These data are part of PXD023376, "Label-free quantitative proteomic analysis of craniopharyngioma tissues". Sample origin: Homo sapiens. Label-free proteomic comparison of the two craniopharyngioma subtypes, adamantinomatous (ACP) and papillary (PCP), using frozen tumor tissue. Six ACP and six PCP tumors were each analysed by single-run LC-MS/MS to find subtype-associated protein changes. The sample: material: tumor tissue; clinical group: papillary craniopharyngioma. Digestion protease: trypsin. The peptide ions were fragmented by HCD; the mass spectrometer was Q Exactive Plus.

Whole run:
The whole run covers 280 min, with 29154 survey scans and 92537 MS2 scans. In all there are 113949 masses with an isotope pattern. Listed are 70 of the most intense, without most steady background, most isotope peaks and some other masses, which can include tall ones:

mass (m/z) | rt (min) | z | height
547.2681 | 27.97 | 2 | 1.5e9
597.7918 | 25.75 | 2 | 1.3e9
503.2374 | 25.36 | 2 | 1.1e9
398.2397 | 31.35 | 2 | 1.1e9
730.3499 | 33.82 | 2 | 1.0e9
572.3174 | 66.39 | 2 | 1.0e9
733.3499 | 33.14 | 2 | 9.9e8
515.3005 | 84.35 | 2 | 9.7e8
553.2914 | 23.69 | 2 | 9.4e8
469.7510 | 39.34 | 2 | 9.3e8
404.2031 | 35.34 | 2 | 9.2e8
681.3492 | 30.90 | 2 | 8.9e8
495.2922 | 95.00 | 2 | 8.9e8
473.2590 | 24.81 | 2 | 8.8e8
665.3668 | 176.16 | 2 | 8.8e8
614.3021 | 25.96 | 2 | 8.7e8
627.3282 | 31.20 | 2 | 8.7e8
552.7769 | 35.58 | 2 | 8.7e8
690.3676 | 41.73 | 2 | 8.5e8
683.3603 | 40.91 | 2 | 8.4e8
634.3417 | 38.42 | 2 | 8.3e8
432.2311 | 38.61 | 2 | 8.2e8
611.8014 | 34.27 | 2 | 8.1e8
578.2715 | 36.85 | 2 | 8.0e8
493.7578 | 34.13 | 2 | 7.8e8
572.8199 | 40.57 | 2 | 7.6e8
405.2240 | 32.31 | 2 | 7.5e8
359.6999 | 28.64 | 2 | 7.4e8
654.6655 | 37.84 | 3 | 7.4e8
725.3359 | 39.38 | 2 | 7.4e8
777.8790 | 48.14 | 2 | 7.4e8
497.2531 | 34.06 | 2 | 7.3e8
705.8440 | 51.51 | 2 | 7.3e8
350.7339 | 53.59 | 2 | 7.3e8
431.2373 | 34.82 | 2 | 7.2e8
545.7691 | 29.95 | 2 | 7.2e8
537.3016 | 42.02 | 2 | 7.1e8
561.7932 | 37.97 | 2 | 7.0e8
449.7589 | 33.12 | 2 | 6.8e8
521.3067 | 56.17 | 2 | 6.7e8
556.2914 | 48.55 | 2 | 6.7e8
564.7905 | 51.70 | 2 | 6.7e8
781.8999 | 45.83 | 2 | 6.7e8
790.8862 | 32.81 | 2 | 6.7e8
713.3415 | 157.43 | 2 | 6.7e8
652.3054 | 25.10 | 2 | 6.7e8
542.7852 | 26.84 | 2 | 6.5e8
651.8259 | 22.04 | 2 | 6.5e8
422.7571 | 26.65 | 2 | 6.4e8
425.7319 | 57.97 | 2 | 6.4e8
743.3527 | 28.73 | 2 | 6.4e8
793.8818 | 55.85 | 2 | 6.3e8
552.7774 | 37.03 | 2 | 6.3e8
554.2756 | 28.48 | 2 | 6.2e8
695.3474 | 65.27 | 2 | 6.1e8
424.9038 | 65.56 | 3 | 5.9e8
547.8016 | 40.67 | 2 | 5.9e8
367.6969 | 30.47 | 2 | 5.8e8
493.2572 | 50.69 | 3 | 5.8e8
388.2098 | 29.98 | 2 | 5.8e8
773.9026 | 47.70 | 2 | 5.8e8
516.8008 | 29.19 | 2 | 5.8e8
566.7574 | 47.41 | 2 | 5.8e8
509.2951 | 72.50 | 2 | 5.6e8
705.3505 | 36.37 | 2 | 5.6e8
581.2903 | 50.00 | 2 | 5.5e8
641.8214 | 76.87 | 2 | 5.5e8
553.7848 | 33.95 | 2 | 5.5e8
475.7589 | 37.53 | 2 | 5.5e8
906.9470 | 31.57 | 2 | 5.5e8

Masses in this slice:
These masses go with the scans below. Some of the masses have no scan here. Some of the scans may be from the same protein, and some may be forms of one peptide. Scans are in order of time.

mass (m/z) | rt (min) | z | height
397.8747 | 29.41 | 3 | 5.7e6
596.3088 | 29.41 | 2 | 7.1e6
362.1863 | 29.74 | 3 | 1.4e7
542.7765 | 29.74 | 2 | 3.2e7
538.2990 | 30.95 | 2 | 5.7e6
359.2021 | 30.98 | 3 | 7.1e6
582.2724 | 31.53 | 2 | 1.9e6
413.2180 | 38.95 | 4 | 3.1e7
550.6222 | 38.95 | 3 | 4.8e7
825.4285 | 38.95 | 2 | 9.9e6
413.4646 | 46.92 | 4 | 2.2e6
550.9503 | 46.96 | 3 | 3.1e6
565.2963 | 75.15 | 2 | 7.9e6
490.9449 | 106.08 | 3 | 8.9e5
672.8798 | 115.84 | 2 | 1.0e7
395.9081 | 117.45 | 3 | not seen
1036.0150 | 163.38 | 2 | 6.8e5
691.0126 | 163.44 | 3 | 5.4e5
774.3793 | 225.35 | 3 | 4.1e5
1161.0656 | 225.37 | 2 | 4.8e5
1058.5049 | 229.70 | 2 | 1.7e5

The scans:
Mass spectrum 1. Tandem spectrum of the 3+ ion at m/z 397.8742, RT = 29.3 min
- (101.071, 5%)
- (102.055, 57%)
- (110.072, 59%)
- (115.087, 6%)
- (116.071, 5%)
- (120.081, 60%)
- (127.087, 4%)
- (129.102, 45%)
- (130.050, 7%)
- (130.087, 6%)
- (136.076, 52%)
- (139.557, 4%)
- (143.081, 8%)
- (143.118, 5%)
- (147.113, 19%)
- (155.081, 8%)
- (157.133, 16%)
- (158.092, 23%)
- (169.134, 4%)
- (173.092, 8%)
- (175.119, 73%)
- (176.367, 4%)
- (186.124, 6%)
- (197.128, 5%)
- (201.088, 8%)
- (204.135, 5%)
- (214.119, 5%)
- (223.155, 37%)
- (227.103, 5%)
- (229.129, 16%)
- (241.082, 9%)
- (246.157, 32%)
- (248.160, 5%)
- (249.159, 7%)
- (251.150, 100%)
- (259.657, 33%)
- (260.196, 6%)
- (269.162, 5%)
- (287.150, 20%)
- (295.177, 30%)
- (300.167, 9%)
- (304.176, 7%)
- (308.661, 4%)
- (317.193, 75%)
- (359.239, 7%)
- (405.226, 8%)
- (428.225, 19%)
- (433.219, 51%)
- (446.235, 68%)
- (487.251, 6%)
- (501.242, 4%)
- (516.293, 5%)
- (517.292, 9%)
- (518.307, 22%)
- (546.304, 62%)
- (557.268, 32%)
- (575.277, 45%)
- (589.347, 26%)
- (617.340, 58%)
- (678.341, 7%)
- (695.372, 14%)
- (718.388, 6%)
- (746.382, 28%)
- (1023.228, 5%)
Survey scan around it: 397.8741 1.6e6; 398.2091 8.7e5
What each peak is: 102.055 = imm(E), 115.087 = internal AA-CO, 120.081 = imm(F), 143.081 = internal AA, 158.092 = y1-NH3, 173.092 = internal AE-CO, 175.119 = y1, 201.088 = internal AE, 229.129 = y2-NH3, 246.157 = y2, 287.150 = b2-NH3, 300.167 = y3-NH3, 304.176 = b2, 317.193 = y3, 405.226 = a3, 428.225 = y4-H2O, 433.219 = b3, 446.235 = y4, 518.307 = a4, 546.304 = b4, 557.268 = y5-H2O, 575.277 = y5, 589.347 = a5, 617.340 = b5, 718.388 = a6, 746.382 = b6
Peptide matches: {"FRELAEEAAR": "very high, 99%"}
Protein: Plectin (PLEC, Q15149)

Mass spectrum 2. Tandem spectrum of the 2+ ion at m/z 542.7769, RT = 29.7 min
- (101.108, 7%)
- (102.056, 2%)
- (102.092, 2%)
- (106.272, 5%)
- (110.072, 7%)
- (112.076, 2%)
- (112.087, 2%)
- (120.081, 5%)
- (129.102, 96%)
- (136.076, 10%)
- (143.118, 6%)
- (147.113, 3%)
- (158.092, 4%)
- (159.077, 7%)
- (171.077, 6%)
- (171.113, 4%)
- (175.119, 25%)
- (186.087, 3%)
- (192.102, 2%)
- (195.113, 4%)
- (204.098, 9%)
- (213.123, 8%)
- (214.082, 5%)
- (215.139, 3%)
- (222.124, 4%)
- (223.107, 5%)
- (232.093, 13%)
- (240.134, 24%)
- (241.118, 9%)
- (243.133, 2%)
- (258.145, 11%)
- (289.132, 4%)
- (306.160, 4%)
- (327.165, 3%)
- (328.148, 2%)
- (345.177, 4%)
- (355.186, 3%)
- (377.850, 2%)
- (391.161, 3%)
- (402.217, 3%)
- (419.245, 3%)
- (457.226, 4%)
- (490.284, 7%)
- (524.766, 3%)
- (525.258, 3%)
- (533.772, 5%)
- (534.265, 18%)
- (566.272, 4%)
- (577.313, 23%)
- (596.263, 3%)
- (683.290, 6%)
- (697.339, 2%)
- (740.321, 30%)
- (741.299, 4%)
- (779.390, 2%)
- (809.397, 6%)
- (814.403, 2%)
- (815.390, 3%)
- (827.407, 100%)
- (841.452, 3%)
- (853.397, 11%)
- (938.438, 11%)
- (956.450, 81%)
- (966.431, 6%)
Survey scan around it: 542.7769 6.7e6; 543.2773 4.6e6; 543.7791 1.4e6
What each peak is: 101.108 = a1, 102.056 = imm(E), 112.087 = imm(R-NH3), 136.076 = imm(Y), 158.092 = y1-NH3, 159.077 = internal SA, 175.119 = y1, 240.134 = b2-H2O, 241.118 = b2-NH3, 258.145 = b2, 289.132 = y2-NH3, 306.160 = y2, 327.165 = b3-H2O, 328.148 = b3-NH3, 345.177 = b3, 402.217 = y3-NH3, 419.245 = y3, 490.284 = y4, 533.772 = precursor-H2O++, 534.265 = precursor-NH3++, 577.313 = y5, 779.390 = b7, 809.397 = y7-H2O, 827.407 = y7, 938.438 = y8-H2O, 956.450 = y8
Peptide matches: {"KESYSALMR": "very high, 99%"}
Protein: Plectin (PLEC, Q15149)

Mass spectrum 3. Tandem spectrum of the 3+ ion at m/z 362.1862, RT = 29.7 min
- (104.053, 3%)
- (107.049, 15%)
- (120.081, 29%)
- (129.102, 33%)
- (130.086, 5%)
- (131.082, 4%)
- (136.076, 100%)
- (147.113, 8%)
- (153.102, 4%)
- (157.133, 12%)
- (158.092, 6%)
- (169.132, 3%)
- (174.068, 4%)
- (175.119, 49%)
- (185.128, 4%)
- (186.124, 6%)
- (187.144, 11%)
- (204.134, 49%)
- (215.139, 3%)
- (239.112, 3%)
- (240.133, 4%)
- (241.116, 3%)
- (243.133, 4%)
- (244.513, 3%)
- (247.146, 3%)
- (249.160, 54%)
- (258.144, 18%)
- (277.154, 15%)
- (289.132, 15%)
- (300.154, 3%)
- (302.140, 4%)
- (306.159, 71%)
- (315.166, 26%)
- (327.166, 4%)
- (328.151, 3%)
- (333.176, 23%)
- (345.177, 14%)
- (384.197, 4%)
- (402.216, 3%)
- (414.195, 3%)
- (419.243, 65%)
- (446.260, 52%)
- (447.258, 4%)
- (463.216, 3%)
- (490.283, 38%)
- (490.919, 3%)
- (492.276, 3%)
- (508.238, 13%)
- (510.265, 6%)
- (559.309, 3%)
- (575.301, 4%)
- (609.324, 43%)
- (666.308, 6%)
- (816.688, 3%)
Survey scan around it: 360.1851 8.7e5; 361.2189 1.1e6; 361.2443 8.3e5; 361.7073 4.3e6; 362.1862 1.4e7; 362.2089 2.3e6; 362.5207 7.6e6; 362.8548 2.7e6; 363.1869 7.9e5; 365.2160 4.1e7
Same neutral mass as scan 2, in a different charge state and at about the same time. Recurring here: scan 2's b2, b3, y1, y2, y3 and y4.
What each peak is: 104.053 = imm(M), 136.076 = imm(Y), 157.133 = internal AL-CO, 158.092 = y1-NH3, 175.119 = y1, 185.128 = internal AL, 240.133 = b2-H2O, 241.116 = b2-NH3, 258.144 = b2, 289.132 = y2-NH3, 306.159 = y2, 327.166 = b3-H2O, 328.151 = b3-NH3, 345.177 = b3, 402.216 = y3-NH3, 419.243 = y3, 490.283 = y4, 508.238 = b4, 666.308 = b6
Peptide matches: {"KESYSALMR": "very high, 99%"}
Protein: Plectin (PLEC, Q15149)

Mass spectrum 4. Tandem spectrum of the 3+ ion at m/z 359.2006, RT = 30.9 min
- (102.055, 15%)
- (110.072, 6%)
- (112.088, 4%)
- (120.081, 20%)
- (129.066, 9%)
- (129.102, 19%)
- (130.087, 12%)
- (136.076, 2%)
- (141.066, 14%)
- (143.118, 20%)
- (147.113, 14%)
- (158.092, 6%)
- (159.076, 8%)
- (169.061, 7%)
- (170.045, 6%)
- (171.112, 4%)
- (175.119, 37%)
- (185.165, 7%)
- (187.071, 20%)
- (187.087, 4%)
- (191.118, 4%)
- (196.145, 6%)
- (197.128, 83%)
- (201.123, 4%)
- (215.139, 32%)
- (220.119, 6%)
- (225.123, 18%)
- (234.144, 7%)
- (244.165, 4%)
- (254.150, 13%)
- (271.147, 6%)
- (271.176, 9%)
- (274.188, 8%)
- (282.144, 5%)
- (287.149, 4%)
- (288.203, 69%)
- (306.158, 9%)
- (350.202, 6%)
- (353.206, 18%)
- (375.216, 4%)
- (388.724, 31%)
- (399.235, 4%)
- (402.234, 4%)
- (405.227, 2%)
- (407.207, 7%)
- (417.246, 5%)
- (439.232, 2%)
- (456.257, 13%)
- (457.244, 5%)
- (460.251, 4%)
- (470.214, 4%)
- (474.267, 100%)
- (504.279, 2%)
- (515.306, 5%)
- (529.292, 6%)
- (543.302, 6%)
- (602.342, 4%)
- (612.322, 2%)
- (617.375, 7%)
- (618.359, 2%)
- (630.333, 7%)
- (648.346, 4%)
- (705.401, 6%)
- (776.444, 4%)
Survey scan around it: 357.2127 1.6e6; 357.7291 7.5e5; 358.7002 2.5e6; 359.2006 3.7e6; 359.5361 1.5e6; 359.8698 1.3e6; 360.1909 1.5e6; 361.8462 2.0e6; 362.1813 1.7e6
What each peak is: 102.055 = a1, 112.088 = imm(R-NH3), 120.081 = imm(F), 129.102 = y1-H2O, 130.087 = y1-NH3, 147.113 = y1, 159.076 = a2, 169.061 = b2-H2O, 187.071 = b2, 234.144 = y2, 282.144 = b3-H2O, 353.206 = y6++, 375.216 = internal AFR, 388.724 = y7++, 402.234 = y4, 705.401 = y6, 776.444 = y7
Peptide matches: {"EGIAFRPASK": "very high, 99%"}
Protein: Desmoglein-3 (DSG3, P32926)

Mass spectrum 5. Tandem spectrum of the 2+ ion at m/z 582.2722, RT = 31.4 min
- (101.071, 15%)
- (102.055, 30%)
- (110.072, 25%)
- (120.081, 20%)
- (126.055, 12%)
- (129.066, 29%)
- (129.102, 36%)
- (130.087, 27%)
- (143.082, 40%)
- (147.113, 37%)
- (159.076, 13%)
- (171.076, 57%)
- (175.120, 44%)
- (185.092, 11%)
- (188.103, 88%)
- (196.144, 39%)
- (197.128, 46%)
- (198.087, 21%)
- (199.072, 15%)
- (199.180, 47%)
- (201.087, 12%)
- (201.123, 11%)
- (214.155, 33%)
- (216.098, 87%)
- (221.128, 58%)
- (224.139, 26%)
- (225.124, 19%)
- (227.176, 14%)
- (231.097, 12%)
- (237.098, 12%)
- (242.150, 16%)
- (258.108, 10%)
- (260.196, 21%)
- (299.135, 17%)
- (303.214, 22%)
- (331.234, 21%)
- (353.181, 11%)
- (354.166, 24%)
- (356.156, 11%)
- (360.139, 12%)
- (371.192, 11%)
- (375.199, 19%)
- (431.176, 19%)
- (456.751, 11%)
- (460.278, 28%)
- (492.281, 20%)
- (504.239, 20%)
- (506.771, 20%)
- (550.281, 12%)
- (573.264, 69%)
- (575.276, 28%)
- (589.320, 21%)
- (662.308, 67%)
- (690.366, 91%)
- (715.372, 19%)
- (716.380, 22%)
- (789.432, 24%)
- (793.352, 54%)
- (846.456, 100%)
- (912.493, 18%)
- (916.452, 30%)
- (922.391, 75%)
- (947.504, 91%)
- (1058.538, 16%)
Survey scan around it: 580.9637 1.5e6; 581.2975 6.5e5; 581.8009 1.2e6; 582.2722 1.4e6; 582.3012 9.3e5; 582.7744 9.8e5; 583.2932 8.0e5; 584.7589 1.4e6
What each peak is: 101.071 = a1, 102.055 = imm(E), 175.120 = y1, 214.155 = a2, 224.139 = b2-H2O, 225.124 = b2-NH3, 242.150 = b2, 353.181 = b3-H2O, 354.166 = b3-NH3, 371.192 = b3, 375.199 = y3, 504.239 = y4, 573.264 = precursor-H2O++, 575.276 = y5, 662.308 = y6, 793.352 = y7, 922.391 = y8
Peptide matches: {"QLEMSAEAER": "very high, 99%"}
Protein: Plectin (PLEC, Q15149)
Further peaks fit a co-eluting peptide: NTTGVTEEALK, 2+, precursor 581.80. Ions: 147.113 = y1, 216.098 = b2, 260.196 = y2, 331.234 = y3, 460.278 = y4, 589.320 = y5, 690.366 = y6, 789.432 = y7, 846.456 = y8, 947.504 = y9

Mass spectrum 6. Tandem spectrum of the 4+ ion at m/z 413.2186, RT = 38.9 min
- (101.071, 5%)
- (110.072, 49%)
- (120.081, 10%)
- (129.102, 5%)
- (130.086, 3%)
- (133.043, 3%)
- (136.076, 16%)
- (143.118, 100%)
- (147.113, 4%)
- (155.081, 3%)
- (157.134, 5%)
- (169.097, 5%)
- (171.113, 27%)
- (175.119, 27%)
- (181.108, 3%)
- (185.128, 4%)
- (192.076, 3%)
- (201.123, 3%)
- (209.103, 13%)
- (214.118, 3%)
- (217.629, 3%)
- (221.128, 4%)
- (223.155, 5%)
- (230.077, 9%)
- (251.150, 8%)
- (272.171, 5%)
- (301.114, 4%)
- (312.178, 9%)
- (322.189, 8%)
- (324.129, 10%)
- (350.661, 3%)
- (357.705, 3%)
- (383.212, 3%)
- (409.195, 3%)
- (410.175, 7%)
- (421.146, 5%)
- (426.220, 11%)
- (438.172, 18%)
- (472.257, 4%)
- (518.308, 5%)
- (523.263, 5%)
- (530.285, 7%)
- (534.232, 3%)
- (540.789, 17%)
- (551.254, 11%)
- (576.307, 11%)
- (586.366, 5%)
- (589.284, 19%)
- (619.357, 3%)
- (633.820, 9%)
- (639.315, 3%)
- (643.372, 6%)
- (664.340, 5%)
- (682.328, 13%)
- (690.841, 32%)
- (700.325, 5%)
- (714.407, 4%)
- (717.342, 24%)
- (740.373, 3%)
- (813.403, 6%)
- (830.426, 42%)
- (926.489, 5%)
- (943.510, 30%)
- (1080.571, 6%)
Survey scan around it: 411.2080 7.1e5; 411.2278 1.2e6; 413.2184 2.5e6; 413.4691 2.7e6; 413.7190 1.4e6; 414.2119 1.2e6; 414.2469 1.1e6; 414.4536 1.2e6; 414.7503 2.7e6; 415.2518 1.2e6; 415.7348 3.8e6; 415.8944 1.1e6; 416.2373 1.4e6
What each peak is: 101.071 = imm(Q), 110.072 = imm(H), 136.076 = imm(Y), 143.118 = a2, 171.113 = b2, 175.119 = y1, 181.108 = internal AH-CO, 209.103 = internal AH, 214.118 = internal VN, 223.155 = internal HL-CO, 230.077 = internal ND, 251.150 = internal HL, 301.114 = internal NDA, 312.178 = y2, 322.189 = internal AHL, 324.129 = internal DAH, 350.661 = y5-NH3++, 409.195 = y3-NH3, 426.220 = y3, 438.172 = internal NDAH, 472.257 = y7++, 540.789 = y8++, 576.307 = y9++, 589.284 = y4, 633.820 = y10++, 682.328 = y11-NH3++, 690.841 = y11++, 717.342 = y5, 740.373 = y12++, 813.403 = y6-NH3, 830.426 = y6, 926.489 = y7-NH3, 943.510 = y7, 1080.571 = y8
Peptide matches: {"VAVNDAHLLQYNHR": "very high, 99%"}
Protein: Galectin-3 (LGALS3, P17931)

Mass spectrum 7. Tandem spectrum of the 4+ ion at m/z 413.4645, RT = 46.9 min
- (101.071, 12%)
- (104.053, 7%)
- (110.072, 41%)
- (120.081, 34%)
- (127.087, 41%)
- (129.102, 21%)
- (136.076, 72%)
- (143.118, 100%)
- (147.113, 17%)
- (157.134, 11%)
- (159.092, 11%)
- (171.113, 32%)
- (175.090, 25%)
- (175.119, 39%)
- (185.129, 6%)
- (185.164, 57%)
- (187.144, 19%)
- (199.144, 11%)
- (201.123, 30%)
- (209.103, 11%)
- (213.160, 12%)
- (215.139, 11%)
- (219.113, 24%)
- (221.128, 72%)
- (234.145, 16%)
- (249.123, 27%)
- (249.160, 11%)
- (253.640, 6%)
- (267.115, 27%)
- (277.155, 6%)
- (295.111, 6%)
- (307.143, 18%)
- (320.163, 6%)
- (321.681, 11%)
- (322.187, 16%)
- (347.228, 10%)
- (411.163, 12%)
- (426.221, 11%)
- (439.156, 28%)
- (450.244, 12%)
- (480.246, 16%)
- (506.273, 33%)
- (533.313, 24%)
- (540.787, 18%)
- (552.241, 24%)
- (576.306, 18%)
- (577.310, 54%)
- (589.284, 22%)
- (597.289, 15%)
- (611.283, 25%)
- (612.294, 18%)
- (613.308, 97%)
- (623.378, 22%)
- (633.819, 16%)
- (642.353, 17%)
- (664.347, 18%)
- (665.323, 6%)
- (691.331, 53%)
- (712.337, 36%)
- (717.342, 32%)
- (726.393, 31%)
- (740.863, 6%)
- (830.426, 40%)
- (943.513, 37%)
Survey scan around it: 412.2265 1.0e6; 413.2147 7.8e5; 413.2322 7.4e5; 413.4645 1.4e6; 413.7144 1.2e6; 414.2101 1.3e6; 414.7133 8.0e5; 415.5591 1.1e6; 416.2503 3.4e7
Compared with scan 6, this peptide measures about 0.98 Da heavier. Recurring here: scan 6's y3, y4, y5, y6, y7, y8++, y9++ and y10++. Shifted by that mass, divided by the ion's charge: scan 6's y11++ to 691.331, y12++ to 740.863.
What each peak is: 101.071 = imm(Q), 110.072 = imm(H), 136.076 = imm(Y), 143.118 = a2, 171.113 = b2, 175.119 = y1, 322.187 = internal AHL, 426.221 = y3, 439.156 = internal N[+0.9840]DAH, 540.787 = y8++, 576.306 = y9++, 589.284 = y4, 613.308 = b11++, 633.819 = y10++, 691.331 = y11++, 717.342 = y5, 740.863 = y12++, 830.426 = y6, 943.513 = y7
Peptide matches: {"VAVN[+0.9840]DAHLLQYNHR": "very high, 98%"}
Protein: Galectin-3 (LGALS3, P17931)

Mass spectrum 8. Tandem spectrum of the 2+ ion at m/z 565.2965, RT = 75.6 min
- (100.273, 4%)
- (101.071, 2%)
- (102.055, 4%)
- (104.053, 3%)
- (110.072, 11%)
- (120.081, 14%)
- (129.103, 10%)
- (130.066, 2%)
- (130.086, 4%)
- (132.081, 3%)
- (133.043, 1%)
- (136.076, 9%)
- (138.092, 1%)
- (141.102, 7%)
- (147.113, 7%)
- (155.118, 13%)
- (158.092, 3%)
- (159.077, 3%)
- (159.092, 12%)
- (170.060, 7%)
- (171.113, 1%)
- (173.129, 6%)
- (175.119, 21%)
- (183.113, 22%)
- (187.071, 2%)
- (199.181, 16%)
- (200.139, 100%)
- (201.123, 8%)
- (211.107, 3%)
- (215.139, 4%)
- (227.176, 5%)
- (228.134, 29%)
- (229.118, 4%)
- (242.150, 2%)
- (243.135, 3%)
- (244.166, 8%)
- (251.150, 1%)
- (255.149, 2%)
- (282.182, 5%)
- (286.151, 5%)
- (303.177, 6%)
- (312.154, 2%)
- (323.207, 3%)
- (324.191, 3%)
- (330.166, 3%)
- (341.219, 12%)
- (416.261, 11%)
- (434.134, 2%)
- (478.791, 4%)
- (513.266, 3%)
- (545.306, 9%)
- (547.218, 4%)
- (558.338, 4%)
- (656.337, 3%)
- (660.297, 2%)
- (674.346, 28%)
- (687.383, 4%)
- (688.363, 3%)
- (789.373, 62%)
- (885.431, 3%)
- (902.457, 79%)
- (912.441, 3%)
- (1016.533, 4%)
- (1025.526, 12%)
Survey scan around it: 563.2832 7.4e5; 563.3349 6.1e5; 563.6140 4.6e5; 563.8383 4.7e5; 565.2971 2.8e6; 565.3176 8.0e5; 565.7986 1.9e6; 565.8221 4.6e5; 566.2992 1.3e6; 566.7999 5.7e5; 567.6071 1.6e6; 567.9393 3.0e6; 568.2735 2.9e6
What each peak is: 101.071 = imm(Q), 102.055 = imm(E), 158.092 = y1-NH3, 175.119 = y1, 199.181 = internal LL-CO, 200.139 = a2, 201.123 = internal LD-CO, 211.107 = b2-NH3, 215.139 = internal EL-CO, 227.176 = internal LL, 228.134 = b2, 229.118 = internal LD, 242.150 = internal LQ, 243.135 = internal EL, 286.151 = y2-NH3, 303.177 = y2, 323.207 = b3-H2O, 324.191 = b3-NH3, 341.219 = b3, 416.261 = y3, 545.306 = y4, 656.337 = y5-H2O, 674.346 = y5, 789.373 = y6, 885.431 = y7-NH3, 902.457 = y7
Peptide matches: {"NLLDEELQR": "very high, 99%"}
Protein: Plectin (PLEC, Q15149)

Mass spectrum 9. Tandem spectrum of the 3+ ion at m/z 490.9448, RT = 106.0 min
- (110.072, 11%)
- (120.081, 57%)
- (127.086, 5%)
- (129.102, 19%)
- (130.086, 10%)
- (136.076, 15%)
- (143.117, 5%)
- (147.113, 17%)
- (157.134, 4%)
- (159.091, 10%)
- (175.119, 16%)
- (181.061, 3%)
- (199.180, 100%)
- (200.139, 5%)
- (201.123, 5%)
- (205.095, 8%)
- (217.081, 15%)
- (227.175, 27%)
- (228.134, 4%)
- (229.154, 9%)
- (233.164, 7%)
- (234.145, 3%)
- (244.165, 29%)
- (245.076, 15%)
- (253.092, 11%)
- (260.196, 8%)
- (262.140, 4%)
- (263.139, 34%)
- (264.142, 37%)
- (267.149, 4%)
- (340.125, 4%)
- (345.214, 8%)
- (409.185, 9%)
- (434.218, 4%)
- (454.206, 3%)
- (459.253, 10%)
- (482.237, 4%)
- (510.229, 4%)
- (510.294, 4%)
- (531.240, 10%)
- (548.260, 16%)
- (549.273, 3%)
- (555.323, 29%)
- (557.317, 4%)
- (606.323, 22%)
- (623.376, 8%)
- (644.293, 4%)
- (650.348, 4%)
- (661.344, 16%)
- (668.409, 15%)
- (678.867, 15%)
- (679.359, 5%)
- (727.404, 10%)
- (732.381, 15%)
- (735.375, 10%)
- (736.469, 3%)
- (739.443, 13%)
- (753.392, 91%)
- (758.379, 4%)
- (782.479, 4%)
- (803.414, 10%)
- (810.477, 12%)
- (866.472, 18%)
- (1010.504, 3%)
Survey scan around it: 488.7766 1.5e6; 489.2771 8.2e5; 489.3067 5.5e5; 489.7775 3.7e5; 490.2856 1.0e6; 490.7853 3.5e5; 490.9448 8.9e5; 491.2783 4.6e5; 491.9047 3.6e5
What each peak is: 127.086 = b2-NH3++, 175.119 = y1, 434.218 = y3, 548.260 = y4, 555.323 = b5, 661.344 = y5, 668.409 = b6, 732.381 = y6, 739.443 = b7, 803.414 = y7, 810.477 = b8
Peptide matches: {"RIGLDLAALNMQR": "very high, 99%"}
Protein: Eosinophil peroxidase (EPX, P11678)
Further peaks fit a co-eluting peptide: ILFFNTPK, 2+, precursor 490.29. Ions: 147.113 = y1, 227.175 = b2, 244.165 = y2, 345.214 = y3, 459.253 = y4, 606.323 = y5, 753.392 = y6, 866.472 = y7

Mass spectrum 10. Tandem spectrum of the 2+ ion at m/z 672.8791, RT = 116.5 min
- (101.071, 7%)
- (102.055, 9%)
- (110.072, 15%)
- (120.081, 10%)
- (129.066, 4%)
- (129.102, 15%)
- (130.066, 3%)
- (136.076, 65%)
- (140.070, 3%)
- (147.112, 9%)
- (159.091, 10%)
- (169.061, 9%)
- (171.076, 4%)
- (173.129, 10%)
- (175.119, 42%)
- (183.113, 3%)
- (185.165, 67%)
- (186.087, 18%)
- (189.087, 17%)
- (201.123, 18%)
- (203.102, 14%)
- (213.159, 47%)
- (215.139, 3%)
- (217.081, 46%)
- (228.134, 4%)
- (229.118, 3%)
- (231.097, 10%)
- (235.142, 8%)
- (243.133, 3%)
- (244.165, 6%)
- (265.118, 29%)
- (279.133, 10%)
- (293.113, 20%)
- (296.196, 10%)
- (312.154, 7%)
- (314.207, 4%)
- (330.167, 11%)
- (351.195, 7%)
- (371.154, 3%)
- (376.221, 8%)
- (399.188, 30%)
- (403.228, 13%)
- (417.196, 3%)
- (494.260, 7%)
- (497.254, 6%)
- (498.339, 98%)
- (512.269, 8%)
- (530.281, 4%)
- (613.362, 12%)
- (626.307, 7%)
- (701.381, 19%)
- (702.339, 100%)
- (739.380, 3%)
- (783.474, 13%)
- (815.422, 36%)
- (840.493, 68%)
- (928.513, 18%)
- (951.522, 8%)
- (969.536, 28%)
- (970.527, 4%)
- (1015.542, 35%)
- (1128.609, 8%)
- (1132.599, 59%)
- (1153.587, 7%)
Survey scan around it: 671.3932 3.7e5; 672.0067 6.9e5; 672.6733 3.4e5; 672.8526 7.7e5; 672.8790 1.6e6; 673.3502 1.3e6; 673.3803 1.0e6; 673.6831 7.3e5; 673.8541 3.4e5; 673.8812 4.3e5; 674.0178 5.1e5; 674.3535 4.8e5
What each peak is: 102.055 = imm(E), 136.076 = imm(Y), 175.119 = y1, 185.165 = a2, 201.123 = internal ID-CO, 213.159 = b2, 228.134 = internal GGI, 229.118 = internal ID, 265.118 = internal YE-CO, 293.113 = internal YE, 376.221 = b3, 498.339 = y4, 613.362 = y5, 783.474 = y7, 840.493 = y8, 951.522 = y9-H2O, 969.536 = y9, 1132.599 = y10
Peptide matches: {"IVYEGGIDPILR": "very high, 99%"}
Protein: Eosinophil peroxidase (EPX, P11678)
Further peaks fit a co-eluting peptide: SEISLLPSDIDR, 2+, precursor 672.85. Ions: 217.081 = b2, 330.167 = b3, 403.228 = y3, 417.196 = b4, 530.281 = b5, 702.339 = y6, 815.422 = y7, 928.513 = y8, 1015.542 = y9

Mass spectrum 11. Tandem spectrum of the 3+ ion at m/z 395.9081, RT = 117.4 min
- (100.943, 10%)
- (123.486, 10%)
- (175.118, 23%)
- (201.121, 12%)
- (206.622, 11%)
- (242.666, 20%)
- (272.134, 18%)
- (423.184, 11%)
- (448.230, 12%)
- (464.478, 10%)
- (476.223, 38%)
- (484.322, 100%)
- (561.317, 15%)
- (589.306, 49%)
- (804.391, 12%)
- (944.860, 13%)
What each peak is: 175.118 = y1, 242.666 = y4++, 272.134 = b2, 448.230 = a4, 476.223 = b4, 484.322 = y4, 589.306 = b5
Peptide matches: {"RN[+0.9840]GFLLPLVR": "very high, 99%"}
Protein: Eosinophil peroxidase (EPX, P11678)

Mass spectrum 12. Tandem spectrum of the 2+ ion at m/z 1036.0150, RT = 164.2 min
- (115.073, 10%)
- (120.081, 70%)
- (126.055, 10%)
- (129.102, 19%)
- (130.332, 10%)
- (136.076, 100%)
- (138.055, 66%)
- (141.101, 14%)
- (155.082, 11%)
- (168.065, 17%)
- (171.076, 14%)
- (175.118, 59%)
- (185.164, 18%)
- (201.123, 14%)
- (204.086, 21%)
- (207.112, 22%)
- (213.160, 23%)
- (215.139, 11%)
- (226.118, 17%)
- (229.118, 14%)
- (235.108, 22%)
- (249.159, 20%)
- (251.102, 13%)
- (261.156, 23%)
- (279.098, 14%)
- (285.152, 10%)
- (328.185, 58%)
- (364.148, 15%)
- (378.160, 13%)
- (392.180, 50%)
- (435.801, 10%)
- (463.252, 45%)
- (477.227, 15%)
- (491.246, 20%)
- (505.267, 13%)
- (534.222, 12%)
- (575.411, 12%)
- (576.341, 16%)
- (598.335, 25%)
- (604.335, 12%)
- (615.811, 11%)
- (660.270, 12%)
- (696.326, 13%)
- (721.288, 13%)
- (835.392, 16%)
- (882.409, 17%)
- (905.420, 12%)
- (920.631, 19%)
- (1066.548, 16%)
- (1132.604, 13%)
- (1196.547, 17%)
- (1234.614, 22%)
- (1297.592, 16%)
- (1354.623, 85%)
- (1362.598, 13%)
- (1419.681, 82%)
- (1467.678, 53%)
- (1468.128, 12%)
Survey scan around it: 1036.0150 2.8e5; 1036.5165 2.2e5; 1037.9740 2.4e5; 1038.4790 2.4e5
What each peak is: 129.102 = y1-H2O, 136.076 = imm(Y), 185.164 = a2, 213.160 = b2, 261.156 = y2, 328.185 = b3, 392.180 = internal DYI, 463.252 = a4, 477.227 = y4, 491.246 = b4, 505.267 = internal DYIL, 576.341 = a5, 604.335 = b5, 721.288 = y6, 905.420 = y8, 1196.547 = y10, 1297.592 = y11, 1354.623 = y12, 1467.678 = y13
Peptide matches: {"LVDYILGTYQAIDEDTNK": "very high, 99%"}
Protein: Desmoglein-3 (DSG3, P32926)

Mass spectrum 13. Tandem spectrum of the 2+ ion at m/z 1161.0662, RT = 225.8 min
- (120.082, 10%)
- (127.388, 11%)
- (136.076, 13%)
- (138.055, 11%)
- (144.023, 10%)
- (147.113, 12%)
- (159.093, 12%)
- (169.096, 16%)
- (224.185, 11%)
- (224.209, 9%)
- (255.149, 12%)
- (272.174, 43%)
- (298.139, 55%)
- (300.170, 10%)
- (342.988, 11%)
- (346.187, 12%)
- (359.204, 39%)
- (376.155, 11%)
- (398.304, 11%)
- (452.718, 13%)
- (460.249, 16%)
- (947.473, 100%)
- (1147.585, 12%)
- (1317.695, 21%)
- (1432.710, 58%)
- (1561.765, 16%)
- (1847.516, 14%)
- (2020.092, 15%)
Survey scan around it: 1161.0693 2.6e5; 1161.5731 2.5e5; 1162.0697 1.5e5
What each peak is: 120.082 = imm(F), 136.076 = imm(Y), 159.093 = imm(W), 169.096 = internal PA, 272.174 = a2, 298.139 = internal PAE, 300.170 = b2, 359.204 = y3, 460.249 = y4, 947.473 = y8, 1147.585 = y10, 1317.695 = y12, 1432.710 = y13, 1561.765 = y14
Peptide matches: {"WLPAEYEDGLSLPFGWTPSR": "high, 90%"}
Protein: Eosinophil peroxidase (EPX, P11678)

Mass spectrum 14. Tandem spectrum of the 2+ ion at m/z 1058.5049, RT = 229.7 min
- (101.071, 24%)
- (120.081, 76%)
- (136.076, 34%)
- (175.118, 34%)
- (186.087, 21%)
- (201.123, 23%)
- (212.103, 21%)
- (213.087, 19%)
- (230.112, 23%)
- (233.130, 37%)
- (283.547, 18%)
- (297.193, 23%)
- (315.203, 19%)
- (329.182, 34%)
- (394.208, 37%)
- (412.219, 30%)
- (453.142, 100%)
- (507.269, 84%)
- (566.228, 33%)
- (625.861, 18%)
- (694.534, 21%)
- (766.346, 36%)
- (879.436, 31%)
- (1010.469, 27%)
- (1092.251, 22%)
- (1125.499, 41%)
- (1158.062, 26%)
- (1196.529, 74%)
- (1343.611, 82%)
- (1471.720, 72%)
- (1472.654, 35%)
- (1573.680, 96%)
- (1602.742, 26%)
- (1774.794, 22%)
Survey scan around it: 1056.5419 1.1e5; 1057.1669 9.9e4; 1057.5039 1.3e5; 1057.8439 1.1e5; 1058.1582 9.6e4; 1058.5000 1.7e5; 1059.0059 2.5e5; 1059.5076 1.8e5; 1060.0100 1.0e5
What each peak is: 101.071 = a2, 120.081 = imm(F), 175.118 = y1, 186.087 = internal AGG, 201.123 = internal LS, 212.103 = b3-H2O, 230.112 = b3, 412.219 = b5-H2O, 507.269 = y5, 766.346 = y8, 879.436 = y9, 1010.469 = y10, 1125.499 = y11, 1196.529 = y12, 1343.611 = y13, 1472.654 = y14, 1573.680 = y15
Peptide matches: {"AGTLSITEFADMLSGN[+0.9840]AGGFR": "very high, 98%"}
Protein: Plectin (PLEC, Q15149)

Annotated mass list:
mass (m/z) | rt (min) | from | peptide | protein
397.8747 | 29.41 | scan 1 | FRELAEEAAR | PLEC
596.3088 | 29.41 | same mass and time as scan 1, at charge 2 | FRELAEEAAR | PLEC
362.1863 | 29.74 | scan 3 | KESYSALMR | PLEC
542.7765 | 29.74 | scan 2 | KESYSALMR | PLEC
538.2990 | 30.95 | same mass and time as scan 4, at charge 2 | EGIAFRPASK | DSG3
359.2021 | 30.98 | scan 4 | EGIAFRPASK | DSG3
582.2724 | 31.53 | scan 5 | QLEMSAEAER | PLEC
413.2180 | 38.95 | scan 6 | VAVNDAHLLQYNHR | LGALS3
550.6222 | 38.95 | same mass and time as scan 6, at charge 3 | VAVNDAHLLQYNHR | LGALS3
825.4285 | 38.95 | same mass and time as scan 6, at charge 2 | VAVNDAHLLQYNHR | LGALS3
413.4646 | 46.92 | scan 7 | VAVN[+0.9840]DAHLLQYNHR | LGALS3
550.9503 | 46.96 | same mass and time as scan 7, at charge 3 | VAVN[+0.9840]DAHLLQYNHR | LGALS3
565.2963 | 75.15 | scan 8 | NLLDEELQR | PLEC
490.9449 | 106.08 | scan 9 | RIGLDLAALNMQR | EPX
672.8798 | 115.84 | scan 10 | IVYEGGIDPILR | EPX
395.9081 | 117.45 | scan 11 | RN[+0.9840]GFLLPLVR | EPX
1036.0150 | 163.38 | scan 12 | LVDYILGTYQAIDEDTNK | DSG3
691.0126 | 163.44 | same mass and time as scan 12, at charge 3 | LVDYILGTYQAIDEDTNK | DSG3
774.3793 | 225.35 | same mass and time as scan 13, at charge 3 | WLPAEYEDGLSLPFGWTPSR | EPX
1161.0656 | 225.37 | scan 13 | WLPAEYEDGLSLPFGWTPSR | EPX
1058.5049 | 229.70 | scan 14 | AGTLSITEFADMLSGN[+0.9840]AGGFR | PLEC

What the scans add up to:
- Scans 1, 2, 3, 5, 8 and 14: 5 peptides of Plectin (PLEC, Q15149). These scans cover residues 792-800, 1933-1942, 2340-2348, 2512-2521 and 4361-4381 of its 4684 residues.
- Scans 4 and 12: 2 peptides of Desmoglein-3 (DSG3, P32926). These scans cover residues 379-388 and 401-418 of its 999 residues.
- Scans 9, 10, 11 and 13: 4 peptides of Eosinophil peroxidase (EPX, P11678). These scans cover residues 170-189, 191-200, 509-520 and 550-562 of its 715 residues.